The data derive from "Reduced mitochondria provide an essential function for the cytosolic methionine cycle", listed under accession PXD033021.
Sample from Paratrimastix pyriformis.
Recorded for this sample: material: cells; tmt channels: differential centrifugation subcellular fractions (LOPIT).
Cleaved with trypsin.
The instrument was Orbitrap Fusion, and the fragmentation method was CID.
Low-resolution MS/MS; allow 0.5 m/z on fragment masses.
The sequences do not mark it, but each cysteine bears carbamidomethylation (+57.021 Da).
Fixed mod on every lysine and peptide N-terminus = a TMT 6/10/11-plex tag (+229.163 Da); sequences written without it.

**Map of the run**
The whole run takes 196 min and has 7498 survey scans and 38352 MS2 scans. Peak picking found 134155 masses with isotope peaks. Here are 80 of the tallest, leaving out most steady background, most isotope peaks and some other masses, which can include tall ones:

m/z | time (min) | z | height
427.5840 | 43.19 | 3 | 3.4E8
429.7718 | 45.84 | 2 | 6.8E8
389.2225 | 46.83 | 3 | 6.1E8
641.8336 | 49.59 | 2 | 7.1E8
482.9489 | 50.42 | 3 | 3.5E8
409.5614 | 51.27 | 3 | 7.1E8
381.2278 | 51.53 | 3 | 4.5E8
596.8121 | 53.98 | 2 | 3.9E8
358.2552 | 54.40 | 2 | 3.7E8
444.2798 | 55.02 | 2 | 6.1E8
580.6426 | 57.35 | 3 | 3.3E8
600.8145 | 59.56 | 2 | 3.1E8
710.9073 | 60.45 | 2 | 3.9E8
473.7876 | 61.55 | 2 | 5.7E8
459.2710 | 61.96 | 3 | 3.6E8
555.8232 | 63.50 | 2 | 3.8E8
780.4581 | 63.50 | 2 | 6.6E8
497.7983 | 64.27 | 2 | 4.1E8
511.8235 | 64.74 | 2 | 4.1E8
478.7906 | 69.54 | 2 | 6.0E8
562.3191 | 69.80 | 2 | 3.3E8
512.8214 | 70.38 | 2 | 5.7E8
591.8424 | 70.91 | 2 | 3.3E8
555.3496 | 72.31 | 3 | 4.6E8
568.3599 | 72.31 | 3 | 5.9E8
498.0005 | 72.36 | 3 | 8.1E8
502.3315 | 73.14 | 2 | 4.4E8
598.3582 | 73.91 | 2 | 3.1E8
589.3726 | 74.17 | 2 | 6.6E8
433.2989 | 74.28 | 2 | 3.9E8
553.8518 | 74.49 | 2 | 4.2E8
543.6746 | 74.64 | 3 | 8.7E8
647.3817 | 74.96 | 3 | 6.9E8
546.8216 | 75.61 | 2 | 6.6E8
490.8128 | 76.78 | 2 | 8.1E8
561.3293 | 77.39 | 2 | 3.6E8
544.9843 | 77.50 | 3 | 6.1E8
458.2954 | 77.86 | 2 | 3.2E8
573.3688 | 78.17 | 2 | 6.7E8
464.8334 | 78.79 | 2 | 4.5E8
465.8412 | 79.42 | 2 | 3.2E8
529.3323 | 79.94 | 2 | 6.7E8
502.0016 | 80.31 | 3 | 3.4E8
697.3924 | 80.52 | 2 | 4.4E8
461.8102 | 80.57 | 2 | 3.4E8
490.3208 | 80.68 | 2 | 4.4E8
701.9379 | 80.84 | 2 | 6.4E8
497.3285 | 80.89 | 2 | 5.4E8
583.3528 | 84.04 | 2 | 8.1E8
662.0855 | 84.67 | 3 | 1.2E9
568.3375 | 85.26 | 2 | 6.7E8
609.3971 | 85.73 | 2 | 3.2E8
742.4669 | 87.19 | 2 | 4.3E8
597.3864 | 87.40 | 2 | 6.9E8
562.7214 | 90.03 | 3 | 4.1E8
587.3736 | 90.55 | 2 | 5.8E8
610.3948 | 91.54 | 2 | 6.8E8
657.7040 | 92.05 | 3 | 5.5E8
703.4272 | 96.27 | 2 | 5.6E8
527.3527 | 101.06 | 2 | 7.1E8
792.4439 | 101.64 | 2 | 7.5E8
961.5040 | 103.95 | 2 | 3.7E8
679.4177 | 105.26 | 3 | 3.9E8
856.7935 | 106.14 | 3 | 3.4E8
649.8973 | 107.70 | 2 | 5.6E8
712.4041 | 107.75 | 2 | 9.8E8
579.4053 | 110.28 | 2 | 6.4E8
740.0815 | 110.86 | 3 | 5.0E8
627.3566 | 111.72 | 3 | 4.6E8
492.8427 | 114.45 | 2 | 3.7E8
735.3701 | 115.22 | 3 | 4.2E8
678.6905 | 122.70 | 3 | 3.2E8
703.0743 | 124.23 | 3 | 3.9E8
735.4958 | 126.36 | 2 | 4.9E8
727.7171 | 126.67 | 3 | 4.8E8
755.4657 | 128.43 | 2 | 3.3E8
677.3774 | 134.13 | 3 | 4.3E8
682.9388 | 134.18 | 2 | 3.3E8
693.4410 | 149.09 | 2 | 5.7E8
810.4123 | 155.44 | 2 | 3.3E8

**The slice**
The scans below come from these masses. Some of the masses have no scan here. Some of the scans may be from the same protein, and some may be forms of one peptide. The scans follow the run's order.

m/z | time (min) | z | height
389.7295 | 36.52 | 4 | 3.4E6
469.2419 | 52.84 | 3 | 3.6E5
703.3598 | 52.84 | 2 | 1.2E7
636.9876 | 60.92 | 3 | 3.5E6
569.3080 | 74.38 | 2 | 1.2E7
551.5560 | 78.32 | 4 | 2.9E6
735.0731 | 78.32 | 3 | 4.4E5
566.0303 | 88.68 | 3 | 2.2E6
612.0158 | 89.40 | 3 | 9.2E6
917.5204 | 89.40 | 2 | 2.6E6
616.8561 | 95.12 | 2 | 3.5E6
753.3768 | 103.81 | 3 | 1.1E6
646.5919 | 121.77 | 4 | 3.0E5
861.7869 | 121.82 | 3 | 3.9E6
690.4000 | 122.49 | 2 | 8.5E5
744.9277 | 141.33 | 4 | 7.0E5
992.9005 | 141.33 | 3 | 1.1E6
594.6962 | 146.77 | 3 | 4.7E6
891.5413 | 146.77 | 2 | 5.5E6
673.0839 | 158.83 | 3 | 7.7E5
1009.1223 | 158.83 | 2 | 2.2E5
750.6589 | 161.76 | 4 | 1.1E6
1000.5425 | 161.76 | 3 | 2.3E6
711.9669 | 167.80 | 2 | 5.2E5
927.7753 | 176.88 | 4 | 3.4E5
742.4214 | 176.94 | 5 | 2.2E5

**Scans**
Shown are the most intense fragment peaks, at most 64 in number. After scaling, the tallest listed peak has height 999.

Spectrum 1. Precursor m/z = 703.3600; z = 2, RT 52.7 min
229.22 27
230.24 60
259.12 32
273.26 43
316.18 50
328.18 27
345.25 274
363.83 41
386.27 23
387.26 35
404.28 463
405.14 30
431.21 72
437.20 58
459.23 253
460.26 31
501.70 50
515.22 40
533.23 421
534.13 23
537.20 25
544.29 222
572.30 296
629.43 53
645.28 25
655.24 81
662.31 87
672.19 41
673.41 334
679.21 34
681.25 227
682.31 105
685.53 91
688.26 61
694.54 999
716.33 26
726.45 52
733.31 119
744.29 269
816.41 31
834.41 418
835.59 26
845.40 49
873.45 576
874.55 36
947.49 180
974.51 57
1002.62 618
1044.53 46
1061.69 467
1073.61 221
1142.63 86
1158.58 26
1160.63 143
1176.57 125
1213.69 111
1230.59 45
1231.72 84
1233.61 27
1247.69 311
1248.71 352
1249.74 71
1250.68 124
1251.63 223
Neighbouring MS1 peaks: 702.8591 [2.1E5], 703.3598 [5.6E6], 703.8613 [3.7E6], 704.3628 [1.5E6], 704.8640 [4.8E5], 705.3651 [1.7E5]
Assignments: 404.28 = y4, 533.23 = y5 +E, 662.31 = y6 +E, 733.31 = y7 +A, 834.41 = y8 +T, 947.49 = y9 +I, 1061.69 = y10 +N, 345.25 = b1 +D, 459.23 = b2 +N, 572.30 = b3 +I, 673.41 = b4 +T, 744.29 = b5 +A, 873.45 = b6 +E, 1002.62 = b7 +E, 1073.61 = b8 +A, 1160.63 = b9 +S, 1231.72 = b10 +A, 229.22 = y2-NH3, 316.18 = y3-NH3, 386.27 = y4-H2O, 387.26 = y4-NH3, 515.22 = y5-H2O, 816.41 = y8-H2O, 1044.53 = y10-NH3, 655.24 = b4-H2O, 726.45 = b5-H2O, 1142.63 = b9-H2O, 1213.69 = b10-H2O, 431.21 = a2, 544.29 = a3, 974.51 = a7, 694.54 = p-H2O²⁺, 405.14 = y4 iso1, 460.26 = b2 iso1, 534.13 = y5 iso1, 835.59 = y8 iso1, 874.55 = b6 iso1
Likeliest peptide: DNITAEEASAR - 99%
Protein: Dephospho-CoA kinase (PAPYR_2187, A0ABQ8UT23)

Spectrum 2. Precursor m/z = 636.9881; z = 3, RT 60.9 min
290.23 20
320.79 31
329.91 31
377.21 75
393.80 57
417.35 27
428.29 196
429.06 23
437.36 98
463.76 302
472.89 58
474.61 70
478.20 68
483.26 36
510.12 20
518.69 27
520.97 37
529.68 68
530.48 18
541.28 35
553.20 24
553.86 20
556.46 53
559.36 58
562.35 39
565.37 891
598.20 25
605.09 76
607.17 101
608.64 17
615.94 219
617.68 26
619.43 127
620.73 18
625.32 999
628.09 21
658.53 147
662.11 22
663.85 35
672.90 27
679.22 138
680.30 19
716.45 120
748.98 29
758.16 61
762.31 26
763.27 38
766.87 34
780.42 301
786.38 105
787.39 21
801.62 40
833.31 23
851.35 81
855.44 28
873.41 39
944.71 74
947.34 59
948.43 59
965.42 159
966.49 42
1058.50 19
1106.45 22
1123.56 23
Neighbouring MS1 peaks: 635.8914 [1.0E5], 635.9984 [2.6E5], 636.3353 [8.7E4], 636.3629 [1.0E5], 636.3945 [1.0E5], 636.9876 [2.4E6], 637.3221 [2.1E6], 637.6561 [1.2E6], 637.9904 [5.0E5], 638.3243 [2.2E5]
Assignments: no assignments
Likeliest peptide: no reliable match

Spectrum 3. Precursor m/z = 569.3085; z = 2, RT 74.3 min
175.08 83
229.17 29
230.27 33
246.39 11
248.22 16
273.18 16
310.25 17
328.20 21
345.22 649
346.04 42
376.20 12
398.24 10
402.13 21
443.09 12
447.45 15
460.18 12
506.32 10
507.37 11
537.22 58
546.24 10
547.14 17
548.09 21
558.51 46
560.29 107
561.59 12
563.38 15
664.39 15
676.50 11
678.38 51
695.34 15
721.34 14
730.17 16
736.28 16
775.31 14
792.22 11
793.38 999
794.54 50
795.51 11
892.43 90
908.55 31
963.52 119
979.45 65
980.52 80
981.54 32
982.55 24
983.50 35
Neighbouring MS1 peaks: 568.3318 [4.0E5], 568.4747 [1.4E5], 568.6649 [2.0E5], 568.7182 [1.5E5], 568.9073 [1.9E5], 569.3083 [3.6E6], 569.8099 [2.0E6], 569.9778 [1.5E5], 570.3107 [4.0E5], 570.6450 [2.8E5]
Assignments: 175.08 = y1 +R, 793.38 = y7, 402.13 = b2 +DG, 678.38 = b4 +YL, 892.43 = b6 +DV, 963.52 = b7 +A, 229.17 = y2-NH3, 328.20 = y3-NH3, 537.22 = a3, 345.22 = y3 or b1, 560.29 = p-H2O²⁺, 794.54 = y7 iso1
Likeliest peptide: DGYLDVAR - 99%
Protein: Syntaxin 8 (PAPYR_7287, A0ABQ8UJ22)

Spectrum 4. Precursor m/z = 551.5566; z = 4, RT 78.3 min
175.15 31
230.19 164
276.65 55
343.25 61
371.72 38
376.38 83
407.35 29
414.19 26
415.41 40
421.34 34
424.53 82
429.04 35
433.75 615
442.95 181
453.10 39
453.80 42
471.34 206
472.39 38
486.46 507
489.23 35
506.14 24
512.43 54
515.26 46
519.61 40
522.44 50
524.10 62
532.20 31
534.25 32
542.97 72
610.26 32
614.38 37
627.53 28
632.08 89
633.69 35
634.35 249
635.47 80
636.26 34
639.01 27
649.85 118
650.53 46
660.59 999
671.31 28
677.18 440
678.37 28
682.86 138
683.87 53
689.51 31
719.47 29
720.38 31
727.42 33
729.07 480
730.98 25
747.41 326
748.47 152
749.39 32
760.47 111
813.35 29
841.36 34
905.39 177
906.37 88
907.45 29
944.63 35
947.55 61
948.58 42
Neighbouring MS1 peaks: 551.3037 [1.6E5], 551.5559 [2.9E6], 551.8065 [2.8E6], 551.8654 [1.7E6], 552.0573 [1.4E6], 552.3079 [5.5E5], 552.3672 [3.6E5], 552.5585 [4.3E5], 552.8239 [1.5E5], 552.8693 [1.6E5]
Assignments: 175.15 = y1 +R, 532.20 = y4 +QND, 905.39 = y7 +PFE, 632.08 = y8²⁺ +K, 660.59 = y9²⁺ +G, 729.07 = y10²⁺ +H, 486.46 = y10³⁺, 634.35 = b4, 747.41 = b5 +L, 442.95 = b6²⁺ +H, 649.85 = b8²⁺ +GK, 433.75 = b8³⁺, 677.18 = b14³⁺, 471.34 = b3 or b7²⁺, 635.47 = b4 iso1, 748.47 = b5 iso1, 906.37 = y7 iso1
Likeliest peptide: GLAYLHGKPFEQNDR - 95%
Protein: Protein kinase domain-containing protein (PAPYR_9050, A0ABQ8UAX5)

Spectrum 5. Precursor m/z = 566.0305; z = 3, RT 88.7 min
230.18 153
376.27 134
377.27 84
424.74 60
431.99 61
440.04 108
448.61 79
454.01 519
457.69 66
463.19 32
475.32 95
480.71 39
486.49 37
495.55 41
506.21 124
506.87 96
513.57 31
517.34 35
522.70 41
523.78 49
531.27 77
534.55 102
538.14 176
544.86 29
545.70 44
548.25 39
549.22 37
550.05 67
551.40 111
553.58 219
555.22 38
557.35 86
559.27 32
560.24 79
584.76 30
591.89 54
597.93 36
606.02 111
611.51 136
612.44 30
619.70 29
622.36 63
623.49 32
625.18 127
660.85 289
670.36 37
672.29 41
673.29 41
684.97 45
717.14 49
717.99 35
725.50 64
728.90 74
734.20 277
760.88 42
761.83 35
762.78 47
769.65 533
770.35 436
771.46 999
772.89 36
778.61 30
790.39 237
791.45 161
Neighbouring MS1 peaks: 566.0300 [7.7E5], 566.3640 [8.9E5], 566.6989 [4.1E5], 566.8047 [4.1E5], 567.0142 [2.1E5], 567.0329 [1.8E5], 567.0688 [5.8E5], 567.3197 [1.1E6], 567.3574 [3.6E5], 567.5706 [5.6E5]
Assignments: 376.27 = y1 +K, 475.32 = y2 +V, 622.36 = y3 +F, 790.39 = y5 +PA, 625.18 = y7²⁺ +TK, 454.01 = b4²⁺, 538.14 = b6²⁺ +PA, 611.51 = b7²⁺ +F, 531.27 = b3-H2O, 660.85 = b8²⁺ or y8²⁺, 623.49 = y3 iso1
Likeliest peptide: FATKPAFVK - 85%
Protein: CRE-RME-8 protein (PAPYR_609, A0ABQ8UXX0)

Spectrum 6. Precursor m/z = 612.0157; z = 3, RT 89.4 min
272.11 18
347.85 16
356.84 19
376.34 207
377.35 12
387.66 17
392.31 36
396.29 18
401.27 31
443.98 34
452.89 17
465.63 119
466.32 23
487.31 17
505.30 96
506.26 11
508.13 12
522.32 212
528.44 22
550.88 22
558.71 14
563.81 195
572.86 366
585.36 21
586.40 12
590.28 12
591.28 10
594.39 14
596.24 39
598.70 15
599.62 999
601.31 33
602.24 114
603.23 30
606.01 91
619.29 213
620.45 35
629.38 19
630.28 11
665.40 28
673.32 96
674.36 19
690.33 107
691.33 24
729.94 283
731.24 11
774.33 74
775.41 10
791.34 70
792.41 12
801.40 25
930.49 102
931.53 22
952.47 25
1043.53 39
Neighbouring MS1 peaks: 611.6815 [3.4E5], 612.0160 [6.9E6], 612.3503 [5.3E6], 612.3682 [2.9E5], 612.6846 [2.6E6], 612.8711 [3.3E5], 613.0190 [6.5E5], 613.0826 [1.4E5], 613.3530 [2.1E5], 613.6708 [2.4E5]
Assignments: 376.34 = y1 +K, 505.30 = y2 +E, 619.29 = y3 +N, 690.33 = y4 +A, 791.34 = y5 +T, 801.40 = b6, 401.27 = b6²⁺, 930.49 = b7 +E, 465.63 = b7²⁺, 1043.53 = b8 +L, 522.32 = b8²⁺, 572.86 = b9²⁺ +T, 665.40 = b11²⁺ +AN, 729.94 = b12²⁺ +E, 602.24 = y3-NH3, 673.32 = y4-NH3, 774.33 = y5-NH3, 392.31 = b6-H2O²⁺, 563.81 = b9-H2O²⁺, 599.62 = b10-H2O²⁺, 606.01 = p-H2O³⁺, 377.35 = y1 iso1, 506.26 = y2 iso1, 620.45 = y3 iso1, 674.36 = y4-NH3 iso1, 691.33 = y4 iso1, 775.41 = y5-NH3 iso1, 792.41 = y5 iso1, 931.53 = b7 iso1
Likeliest peptide: NALTTAELTANEK - 99%
Protein: Syntaxin 8 (PAPYR_7287, A0ABQ8UJ22)

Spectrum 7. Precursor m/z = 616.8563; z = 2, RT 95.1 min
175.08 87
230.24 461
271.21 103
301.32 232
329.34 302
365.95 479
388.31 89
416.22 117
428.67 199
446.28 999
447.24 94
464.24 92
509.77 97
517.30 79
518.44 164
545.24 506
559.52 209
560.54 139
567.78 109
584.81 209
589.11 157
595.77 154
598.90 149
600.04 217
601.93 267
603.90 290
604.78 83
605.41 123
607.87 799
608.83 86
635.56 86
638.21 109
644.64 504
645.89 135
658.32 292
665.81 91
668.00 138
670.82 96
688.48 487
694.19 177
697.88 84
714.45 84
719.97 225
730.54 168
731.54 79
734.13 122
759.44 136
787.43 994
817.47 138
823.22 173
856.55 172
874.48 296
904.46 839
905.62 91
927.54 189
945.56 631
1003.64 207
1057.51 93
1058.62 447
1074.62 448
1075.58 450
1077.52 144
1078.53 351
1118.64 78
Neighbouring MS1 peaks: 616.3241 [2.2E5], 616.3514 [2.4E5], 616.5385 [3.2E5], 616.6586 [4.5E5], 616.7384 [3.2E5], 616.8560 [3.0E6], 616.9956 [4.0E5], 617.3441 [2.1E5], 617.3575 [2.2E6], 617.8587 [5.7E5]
Assignments: 175.08 = y1 +R, 446.28 = y4 +SAL, 688.48 = y6 +LE, 817.47 = y7 +E, 904.46 = y8 +S, 329.34 = b1 +V, 416.22 = b2 +S, 545.24 = b3 +E, 658.32 = b4 +L, 787.43 = b5 +E, 874.48 = b6 +S, 945.56 = b7 +A, 1058.62 = b8 +L, 271.21 = y2-NH3, 856.55 = b6-H2O, 927.54 = b7-H2O, 301.32 = a1, 388.31 = a2, 517.30 = a3, 759.44 = a5, 607.87 = p-H2O²⁺, 447.24 = y4 iso1, 905.62 = y8 iso1
Likeliest peptide: VSELESALR - 99%
Protein: Syntaxin 8 (PAPYR_7287, A0ABQ8UJ22)

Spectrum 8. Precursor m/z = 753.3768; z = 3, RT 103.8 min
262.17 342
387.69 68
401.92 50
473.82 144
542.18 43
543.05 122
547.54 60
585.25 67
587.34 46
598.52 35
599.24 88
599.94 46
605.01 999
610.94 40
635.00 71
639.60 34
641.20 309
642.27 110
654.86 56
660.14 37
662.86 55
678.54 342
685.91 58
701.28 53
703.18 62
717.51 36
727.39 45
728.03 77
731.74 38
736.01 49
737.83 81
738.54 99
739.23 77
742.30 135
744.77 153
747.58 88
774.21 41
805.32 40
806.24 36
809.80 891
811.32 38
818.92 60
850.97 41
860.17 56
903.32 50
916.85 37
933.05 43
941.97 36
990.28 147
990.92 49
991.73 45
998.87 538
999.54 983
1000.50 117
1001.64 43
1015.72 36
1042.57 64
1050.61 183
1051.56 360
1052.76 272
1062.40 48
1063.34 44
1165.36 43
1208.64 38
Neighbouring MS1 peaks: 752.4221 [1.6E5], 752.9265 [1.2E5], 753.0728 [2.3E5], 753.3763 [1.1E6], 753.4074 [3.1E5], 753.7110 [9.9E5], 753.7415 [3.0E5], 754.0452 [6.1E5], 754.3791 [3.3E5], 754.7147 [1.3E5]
Assignments: 262.17 = y2 +SR, 641.20 = y5 +TYD, 903.32 = y7 +FD, 1050.61 = y8 +F, 1165.36 = y9 +D, 587.34 = b1 +K, 473.82 = b5²⁺, 1208.64 = b7 +FD, 605.01 = b7²⁺, 678.54 = b8²⁺ +F, 809.80 = b10²⁺ +FD, 860.17 = b11²⁺ +T, 998.87 = b13²⁺ +YD, 1042.57 = b14²⁺ +S, 990.28 = b13-H2O²⁺, 747.58 = p-H2O³⁺, 642.27 = y5 iso1
Likeliest peptide: KQSGSFDFFDTYDSR - 99%
Protein: F-box domain-containing protein (PAPYR_3798, A0ABQ8ULK2)

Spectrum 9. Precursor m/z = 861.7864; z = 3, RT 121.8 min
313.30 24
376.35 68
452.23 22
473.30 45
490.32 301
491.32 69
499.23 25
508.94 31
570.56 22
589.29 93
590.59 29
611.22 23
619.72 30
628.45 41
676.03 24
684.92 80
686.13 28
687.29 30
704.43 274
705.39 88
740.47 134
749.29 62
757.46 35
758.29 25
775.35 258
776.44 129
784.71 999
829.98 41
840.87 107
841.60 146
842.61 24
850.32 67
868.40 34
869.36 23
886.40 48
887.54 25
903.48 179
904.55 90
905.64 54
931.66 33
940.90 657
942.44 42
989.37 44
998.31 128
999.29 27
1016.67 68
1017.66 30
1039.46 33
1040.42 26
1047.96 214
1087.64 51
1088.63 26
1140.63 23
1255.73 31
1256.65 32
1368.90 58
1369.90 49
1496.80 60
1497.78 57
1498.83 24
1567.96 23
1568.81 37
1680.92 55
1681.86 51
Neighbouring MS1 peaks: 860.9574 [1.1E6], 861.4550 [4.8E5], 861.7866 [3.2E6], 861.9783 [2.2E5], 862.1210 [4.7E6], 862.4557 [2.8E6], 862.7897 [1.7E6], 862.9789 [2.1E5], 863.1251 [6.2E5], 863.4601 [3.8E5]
Assignments: 376.35 = y1 +K, 490.32 = y2 +N, 589.29 = y3 +V, 704.43 = y4 +D, 903.48 = y6 +QA, 1016.67 = y7 +L, 508.94 = y7²⁺, 1087.64 = y8 +A, 829.98 = y13²⁺, 611.22 = b3 +AFY, 740.47 = b4 +E, 868.40 = b5 +Q, 1039.46 = b7 +GN, 1140.63 = b8 +T, 1255.73 = b9 +D, 628.45 = b9²⁺, 1368.90 = b10 +L, 684.92 = b10²⁺, 1496.80 = b11 +Q, 1567.96 = b12 +A, 784.71 = b12²⁺, 1680.92 = b13 +L, 840.87 = b13²⁺, 940.90 = b15²⁺ +QA, 998.31 = b16²⁺ +D, 1047.96 = b17²⁺ +V, 473.30 = y2-NH3, 757.46 = y5-H2O, 676.03 = b10-H2O²⁺, 931.66 = b15-H2O²⁺, 775.35 = y5 or b12-H2O²⁺, 491.32 = y2 iso1, 705.39 = y4 iso1, 869.36 = b5 iso1, 904.55 = y6 iso1, 1017.66 = y7 iso1, 1040.42 = b7 iso1, 1088.63 = y8 iso1, 1369.90 = b10 iso1, 1497.78 = b11 iso1, 1681.86 = b13 iso1
Likeliest peptide: AFYEQGNTDLQALQADVNK - 99%
Protein: Syntaxin 8 (PAPYR_7287, A0ABQ8UJ22)

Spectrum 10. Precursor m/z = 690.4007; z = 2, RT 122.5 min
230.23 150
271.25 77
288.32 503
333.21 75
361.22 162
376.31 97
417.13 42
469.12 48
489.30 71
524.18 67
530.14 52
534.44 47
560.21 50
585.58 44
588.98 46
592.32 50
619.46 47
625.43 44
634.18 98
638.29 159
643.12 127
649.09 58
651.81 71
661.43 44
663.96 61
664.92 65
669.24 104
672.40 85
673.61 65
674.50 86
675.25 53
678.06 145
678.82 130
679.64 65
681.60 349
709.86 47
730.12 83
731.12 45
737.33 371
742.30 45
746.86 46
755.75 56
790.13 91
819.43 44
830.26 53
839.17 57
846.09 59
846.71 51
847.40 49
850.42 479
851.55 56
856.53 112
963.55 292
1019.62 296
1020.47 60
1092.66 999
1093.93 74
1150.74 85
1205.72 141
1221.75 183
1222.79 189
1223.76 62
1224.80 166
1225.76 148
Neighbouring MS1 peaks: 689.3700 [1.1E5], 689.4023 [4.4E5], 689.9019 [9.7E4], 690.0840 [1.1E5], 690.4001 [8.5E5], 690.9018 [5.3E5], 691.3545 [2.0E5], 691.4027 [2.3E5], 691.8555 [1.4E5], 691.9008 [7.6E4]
Assignments: 288.32 = y2 +LR, 417.13 = y3 +E, 856.53 = y7, 1019.62 = y8 +Y, 361.22 = b1 +M, 524.18 = b2 +Y, 638.29 = b3 +N, 737.33 = b4 +V, 850.42 = b5 +I, 963.55 = b6 +I, 1092.66 = b7 +E, 1205.72 = b8 +L, 271.25 = y2-NH3, 625.43 = y5-H2O, 333.21 = a1, 681.60 = p-H2O²⁺, 851.55 = b5 iso1, 1020.47 = y8 iso1
Likeliest peptide: MYNVIIELR - 99%
Protein: CRE-RME-8 protein (PAPYR_609, A0ABQ8UXX0)

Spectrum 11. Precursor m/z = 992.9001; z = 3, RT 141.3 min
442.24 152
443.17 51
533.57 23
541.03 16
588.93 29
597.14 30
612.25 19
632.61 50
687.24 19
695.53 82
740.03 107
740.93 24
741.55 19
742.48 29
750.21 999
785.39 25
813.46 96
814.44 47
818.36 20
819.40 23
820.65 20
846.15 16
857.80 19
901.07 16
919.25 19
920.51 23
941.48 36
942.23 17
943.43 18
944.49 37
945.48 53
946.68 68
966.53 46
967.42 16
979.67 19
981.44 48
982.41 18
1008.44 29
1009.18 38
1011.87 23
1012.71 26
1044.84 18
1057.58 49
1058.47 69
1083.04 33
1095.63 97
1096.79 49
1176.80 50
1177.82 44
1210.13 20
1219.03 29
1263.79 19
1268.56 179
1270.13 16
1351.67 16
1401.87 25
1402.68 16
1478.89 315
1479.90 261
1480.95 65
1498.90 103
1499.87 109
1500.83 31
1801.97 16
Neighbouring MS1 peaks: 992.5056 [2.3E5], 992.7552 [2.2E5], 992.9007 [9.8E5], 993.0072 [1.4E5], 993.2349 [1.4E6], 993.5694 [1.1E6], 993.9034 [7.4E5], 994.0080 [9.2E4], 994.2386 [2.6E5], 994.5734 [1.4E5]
Assignments: 442.24 = y4, 966.53 = y10, 1176.80 = y12 +PL, 588.93 = y12²⁺, 1498.90 = y15 +PPQ, 750.21 = y15²⁺, 785.39 = y16²⁺ +A, 941.48 = y20²⁺, 742.48 = b5, 813.46 = b6 +A, 981.44 = b8 +PA, 1095.63 = b9 +N, 1478.89 = b14, 740.03 = b14²⁺, 1268.56 = b25²⁺, 695.53 = b13-H2O²⁺, 443.17 = y4 iso1, 814.44 = b6 iso1, 967.42 = y10 iso1, 982.41 = b8 iso1, 1096.79 = b9 iso1, 1177.82 = y12 iso1, 1479.90 = b14 iso1, 1499.87 = y15 iso1
Likeliest peptide: AILSQAPANPASGAPPQPLGPLSAVPLGR - 99%
Protein: CRE-RME-8 protein (PAPYR_609, A0ABQ8UXX0)

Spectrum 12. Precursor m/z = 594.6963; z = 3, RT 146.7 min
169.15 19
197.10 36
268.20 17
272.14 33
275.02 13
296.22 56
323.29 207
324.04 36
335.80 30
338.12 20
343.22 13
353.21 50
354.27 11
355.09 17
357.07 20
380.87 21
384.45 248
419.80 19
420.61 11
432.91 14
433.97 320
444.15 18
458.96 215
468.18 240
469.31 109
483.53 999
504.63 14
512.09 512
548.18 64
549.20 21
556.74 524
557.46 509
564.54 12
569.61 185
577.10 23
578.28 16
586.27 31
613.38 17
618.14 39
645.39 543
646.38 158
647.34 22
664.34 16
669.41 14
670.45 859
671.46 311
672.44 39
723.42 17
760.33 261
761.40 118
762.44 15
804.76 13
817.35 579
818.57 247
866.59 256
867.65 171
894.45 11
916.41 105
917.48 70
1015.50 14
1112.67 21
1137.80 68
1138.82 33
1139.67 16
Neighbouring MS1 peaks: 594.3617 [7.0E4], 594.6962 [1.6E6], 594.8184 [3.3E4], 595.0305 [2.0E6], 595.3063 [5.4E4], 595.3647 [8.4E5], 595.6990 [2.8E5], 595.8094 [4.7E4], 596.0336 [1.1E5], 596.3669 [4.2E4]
Assignments: 645.39 = y5, 323.29 = y5²⁺, 760.33 = y6 +D, 380.87 = y6²⁺, 817.35 = y7 +G, 916.41 = y8 +V, 458.96 = y8²⁺, 1112.67 = y10 +PV, 556.74 = y10²⁺, 557.46 = b3 +LTL, 670.45 = b4 +I, 384.45 = b5²⁺ +P, 866.59 = b6 +V, 433.97 = b6²⁺, 483.53 = b7²⁺ +V, 512.09 = b8²⁺ +G, 1137.80 = b9 +D, 569.61 = b9²⁺, 618.14 = b10²⁺ +P, 646.38 = y5 iso1, 671.46 = b4 iso1, 761.40 = y6 iso1, 867.65 = b6 iso1, 917.48 = y8 iso1, 1138.82 = b9 iso1
Likeliest peptide: LTLIPVVGDPPLYR - 99%
Protein: Protein kinase domain-containing protein (PAPYR_9050, A0ABQ8UAX5)

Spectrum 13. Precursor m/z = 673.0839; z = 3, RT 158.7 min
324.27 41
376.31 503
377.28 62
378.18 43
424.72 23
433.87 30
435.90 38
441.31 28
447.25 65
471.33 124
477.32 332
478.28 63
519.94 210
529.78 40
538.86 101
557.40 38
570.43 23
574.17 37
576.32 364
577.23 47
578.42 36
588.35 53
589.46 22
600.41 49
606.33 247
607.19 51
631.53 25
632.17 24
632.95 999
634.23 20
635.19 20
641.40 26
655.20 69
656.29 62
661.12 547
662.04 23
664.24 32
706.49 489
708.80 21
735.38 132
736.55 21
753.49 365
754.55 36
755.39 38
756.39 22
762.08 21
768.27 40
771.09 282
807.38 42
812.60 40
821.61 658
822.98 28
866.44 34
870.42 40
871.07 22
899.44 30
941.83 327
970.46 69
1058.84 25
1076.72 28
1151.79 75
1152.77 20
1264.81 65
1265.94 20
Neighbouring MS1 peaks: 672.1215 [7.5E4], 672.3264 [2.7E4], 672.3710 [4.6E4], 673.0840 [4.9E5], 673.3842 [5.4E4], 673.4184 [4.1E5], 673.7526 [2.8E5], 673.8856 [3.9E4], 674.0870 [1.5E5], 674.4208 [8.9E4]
Assignments: 376.31 = y1 +K, 477.32 = y2 +T, 606.33 = y3 +E, 753.49 = y4 +F, 866.44 = y5 +L, 1076.72 = y7 +PL, 538.86 = y7²⁺, 557.40 = b3 +TLI, 471.33 = b7²⁺, 519.94 = b8²⁺ +P, 1151.79 = b9 +L, 576.32 = b9²⁺, 1264.81 = b10 +L, 632.95 = b10²⁺, 706.49 = b11²⁺ +F, 771.09 = b12²⁺ +E, 821.61 = b13²⁺ +T, 588.35 = y3-H2O, 735.38 = y4-H2O, 478.28 = y2 iso1, 589.46 = y3-H2O iso1, 607.19 = y3 iso1, 736.55 = y4-H2O iso1, 754.55 = y4 iso1, 1152.77 = b9 iso1, 1265.94 = b10 iso1
Likeliest peptide: TLIVVDAPLLFETK - 99%
Protein: Dephospho-CoA kinase (PAPYR_2187, A0ABQ8UT23)

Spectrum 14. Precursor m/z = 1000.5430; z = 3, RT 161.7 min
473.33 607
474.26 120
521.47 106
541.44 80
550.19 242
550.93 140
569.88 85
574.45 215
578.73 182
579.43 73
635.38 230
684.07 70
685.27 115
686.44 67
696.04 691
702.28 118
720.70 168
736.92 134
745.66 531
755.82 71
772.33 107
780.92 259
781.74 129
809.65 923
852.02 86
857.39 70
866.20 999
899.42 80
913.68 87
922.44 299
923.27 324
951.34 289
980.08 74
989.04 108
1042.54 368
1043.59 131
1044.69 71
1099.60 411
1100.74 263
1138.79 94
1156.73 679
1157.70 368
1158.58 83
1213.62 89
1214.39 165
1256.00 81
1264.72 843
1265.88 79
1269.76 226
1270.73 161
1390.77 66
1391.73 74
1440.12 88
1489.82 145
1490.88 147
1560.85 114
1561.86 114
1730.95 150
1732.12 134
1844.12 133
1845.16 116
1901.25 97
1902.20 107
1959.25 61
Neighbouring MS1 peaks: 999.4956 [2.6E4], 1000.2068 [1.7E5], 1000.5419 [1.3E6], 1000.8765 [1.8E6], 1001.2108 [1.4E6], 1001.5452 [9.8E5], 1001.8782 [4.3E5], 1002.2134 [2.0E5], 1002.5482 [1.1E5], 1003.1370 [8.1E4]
Assignments: 473.33 = y2 +PK, 574.45 = y3 +T, 1042.54 = y7, 1099.60 = y8 +G, 1156.73 = y9 +G, 1269.76 = y10 +I, 635.38 = y10²⁺, 720.70 = y12²⁺ +GI, 755.82 = y13²⁺ +A, 1390.77 = b10, 696.04 = b10²⁺, 1489.82 = b11 +V, 745.66 = b11²⁺, 1560.85 = b12 +A, 780.92 = b12²⁺, 809.65 = b13²⁺ +G, 1730.95 = b14 +I, 866.20 = b14²⁺, 1844.12 = b15 +I, 922.44 = b15²⁺, 951.34 = b16²⁺ +G, 1213.62 = b21²⁺, 541.44 = y8-H2O²⁺, 913.68 = b15-H2O²⁺, 474.26 = y2 iso1, 1043.59 = y7 iso1, 1100.74 = y8 iso1, 1157.70 = y9 iso1, 1270.73 = y10 iso1, 1490.88 = b11 iso1, 1561.86 = b12 iso1, 1732.12 = b14 iso1, 1845.16 = b15 iso1
Likeliest peptide: LDNLTLDDNFVAGIIGGPDQQTPK - 99%
Protein: F-box domain-containing protein (PAPYR_3798, A0ABQ8ULK2)

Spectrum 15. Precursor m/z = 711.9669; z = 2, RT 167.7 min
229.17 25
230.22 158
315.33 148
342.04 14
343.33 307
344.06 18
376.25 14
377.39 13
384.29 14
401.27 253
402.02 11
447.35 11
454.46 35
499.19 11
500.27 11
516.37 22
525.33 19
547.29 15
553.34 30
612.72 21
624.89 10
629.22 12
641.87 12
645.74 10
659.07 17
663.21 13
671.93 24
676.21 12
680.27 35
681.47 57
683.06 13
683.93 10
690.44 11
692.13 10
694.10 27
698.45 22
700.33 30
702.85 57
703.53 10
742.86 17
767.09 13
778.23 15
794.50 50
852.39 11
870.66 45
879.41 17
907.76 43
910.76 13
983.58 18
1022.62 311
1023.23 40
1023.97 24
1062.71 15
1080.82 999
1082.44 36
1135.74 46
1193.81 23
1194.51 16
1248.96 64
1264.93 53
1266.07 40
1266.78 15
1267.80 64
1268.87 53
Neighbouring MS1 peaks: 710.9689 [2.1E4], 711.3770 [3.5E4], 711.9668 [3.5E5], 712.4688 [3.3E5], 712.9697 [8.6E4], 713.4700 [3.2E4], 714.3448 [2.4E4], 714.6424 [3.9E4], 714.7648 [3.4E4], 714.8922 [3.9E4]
Assignments: 401.27 = y3 +LLR, 516.37 = y4 +D, 870.66 = y7 +QLI, 1080.82 = y9 +PL, 343.33 = b1 +L, 553.34 = b3 +PL, 681.47 = b4 +Q, 794.50 = b5 +L, 907.76 = b6 +I, 1022.62 = b7 +D, 1135.74 = b8 +L, 1248.96 = b9 +L, 315.33 = a1 or y5²⁺
Likeliest peptide: LPLQLIDLLR - 99%
Protein: CRE-RME-8 protein (PAPYR_609, A0ABQ8UXX0)

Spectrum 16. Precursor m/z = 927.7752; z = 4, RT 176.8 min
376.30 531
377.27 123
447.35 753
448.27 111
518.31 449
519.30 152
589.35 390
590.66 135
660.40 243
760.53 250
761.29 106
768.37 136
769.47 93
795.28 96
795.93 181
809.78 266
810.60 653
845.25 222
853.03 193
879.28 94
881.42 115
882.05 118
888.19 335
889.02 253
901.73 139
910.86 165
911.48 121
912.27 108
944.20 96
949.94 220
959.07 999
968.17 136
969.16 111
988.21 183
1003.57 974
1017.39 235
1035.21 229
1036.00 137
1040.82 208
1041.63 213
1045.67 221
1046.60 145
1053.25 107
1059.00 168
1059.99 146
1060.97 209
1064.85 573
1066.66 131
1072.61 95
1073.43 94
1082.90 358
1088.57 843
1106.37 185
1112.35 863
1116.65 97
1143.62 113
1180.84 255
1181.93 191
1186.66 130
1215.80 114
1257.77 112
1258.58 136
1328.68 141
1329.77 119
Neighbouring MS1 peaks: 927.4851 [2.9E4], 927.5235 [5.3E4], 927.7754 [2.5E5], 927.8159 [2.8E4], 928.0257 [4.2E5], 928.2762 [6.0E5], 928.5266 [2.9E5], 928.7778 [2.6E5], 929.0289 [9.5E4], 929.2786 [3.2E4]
Assignments: 376.30 = y1 +K, 447.35 = y2 +A, 518.31 = y3 +A, 589.35 = y4 +A, 660.40 = y5 +A, 1116.65 = y11, 888.19 = y17²⁺, 988.21 = y19²⁺ +SL, 1066.66 = b8, 1180.84 = b9 +N, 1003.57 = b17²⁺, 1045.67 = y10 or y20²⁺, 377.27 = y1 iso1, 448.27 = y2 iso1, 519.30 = y3 iso1, 1181.93 = b9 iso1
Likeliest peptide: ALQLLLANNPELVDSLANPQTFATVGGAAAAAK - 99%
Protein: CRE-RME-8 protein (PAPYR_609, A0ABQ8UXX0)

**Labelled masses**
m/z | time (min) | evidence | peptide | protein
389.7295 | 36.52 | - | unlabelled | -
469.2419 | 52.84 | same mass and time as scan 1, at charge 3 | DNITAEEASAR | Dephospho-CoA kinase (A0ABQ8UT23)
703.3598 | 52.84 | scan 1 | DNITAEEASAR | Dephospho-CoA kinase (A0ABQ8UT23)
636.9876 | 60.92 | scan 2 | unlabelled | -
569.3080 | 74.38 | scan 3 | DGYLDVAR | Syntaxin 8 (A0ABQ8UJ22)
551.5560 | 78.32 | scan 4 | GLAYLHGKPFEQNDR | Protein kinase domain-containing protein (A0ABQ8UAX5)
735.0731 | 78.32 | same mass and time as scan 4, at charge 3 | GLAYLHGKPFEQNDR | Protein kinase domain-containing protein (A0ABQ8UAX5)
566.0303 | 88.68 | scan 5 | FATKPAFVK | CRE-RME-8 protein (A0ABQ8UXX0)
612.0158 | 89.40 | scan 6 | NALTTAELTANEK | Syntaxin 8 (A0ABQ8UJ22)
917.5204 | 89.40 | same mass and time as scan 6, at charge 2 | NALTTAELTANEK | Syntaxin 8 (A0ABQ8UJ22)
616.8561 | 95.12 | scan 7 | VSELESALR | Syntaxin 8 (A0ABQ8UJ22)
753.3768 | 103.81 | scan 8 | KQSGSFDFFDTYDSR | F-box domain-containing protein (A0ABQ8ULK2)
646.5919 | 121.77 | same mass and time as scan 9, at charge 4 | AFYEQGNTDLQALQADVNK | Syntaxin 8 (A0ABQ8UJ22)
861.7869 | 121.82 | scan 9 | AFYEQGNTDLQALQADVNK | Syntaxin 8 (A0ABQ8UJ22)
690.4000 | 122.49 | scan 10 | MYNVIIELR | CRE-RME-8 protein (A0ABQ8UXX0)
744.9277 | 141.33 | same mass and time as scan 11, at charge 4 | AILSQAPANPASGAPPQPLGPLSAVPLGR | CRE-RME-8 protein (A0ABQ8UXX0)
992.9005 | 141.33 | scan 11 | AILSQAPANPASGAPPQPLGPLSAVPLGR | CRE-RME-8 protein (A0ABQ8UXX0)
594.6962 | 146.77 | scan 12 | LTLIPVVGDPPLYR | Protein kinase domain-containing protein (A0ABQ8UAX5)
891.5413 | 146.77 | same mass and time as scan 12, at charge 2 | LTLIPVVGDPPLYR | Protein kinase domain-containing protein (A0ABQ8UAX5)
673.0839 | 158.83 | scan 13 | TLIVVDAPLLFETK | Dephospho-CoA kinase (A0ABQ8UT23)
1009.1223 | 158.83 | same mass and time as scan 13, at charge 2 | TLIVVDAPLLFETK | Dephospho-CoA kinase (A0ABQ8UT23)
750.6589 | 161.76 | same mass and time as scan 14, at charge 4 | LDNLTLDDNFVAGIIGGPDQQTPK | F-box domain-containing protein (A0ABQ8ULK2)
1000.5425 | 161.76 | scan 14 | LDNLTLDDNFVAGIIGGPDQQTPK | F-box domain-containing protein (A0ABQ8ULK2)
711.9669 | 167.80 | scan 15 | LPLQLIDLLR | CRE-RME-8 protein (A0ABQ8UXX0)
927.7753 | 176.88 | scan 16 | ALQLLLANNPELVDSLANPQTFATVGGAAAAAK | CRE-RME-8 protein (A0ABQ8UXX0)
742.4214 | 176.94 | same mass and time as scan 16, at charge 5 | ALQLLLANNPELVDSLANPQTFATVGGAAAAAK | CRE-RME-8 protein (A0ABQ8UXX0)

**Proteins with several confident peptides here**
- Scans 1 and 13: 2 peptides of Dephospho-CoA kinase (PAPYR_2187, A0ABQ8UT23). These scans cover residues 412-425 and 451-461 of its 572 residues.
- Scans 3, 6, 7 and 9: 4 peptides of Syntaxin 8 (PAPYR_7287, A0ABQ8UJ22). These scans cover residues 119-137, 169-177, 203-210 and 212-224 of its 333 residues.
- Scans 4 and 12: 2 peptides of Protein kinase domain-containing protein (PAPYR_9050, A0ABQ8UAX5). These scans cover residues 76-89 and 231-245 of its 499 residues.
- Scans 5, 10, 11, 15 and 16: 5 peptides of CRE-RME-8 protein (PAPYR_609, A0ABQ8UXX0). These scans cover residues 387-396, 549-557, 976-1004, 1260-1268 and 2059-2091 of its 2511 residues.
- Scans 8 and 14: 2 peptides of F-box domain-containing protein (PAPYR_3798, A0ABQ8ULK2). These scans cover residues 62-76 and 86-109 of its 445 residues.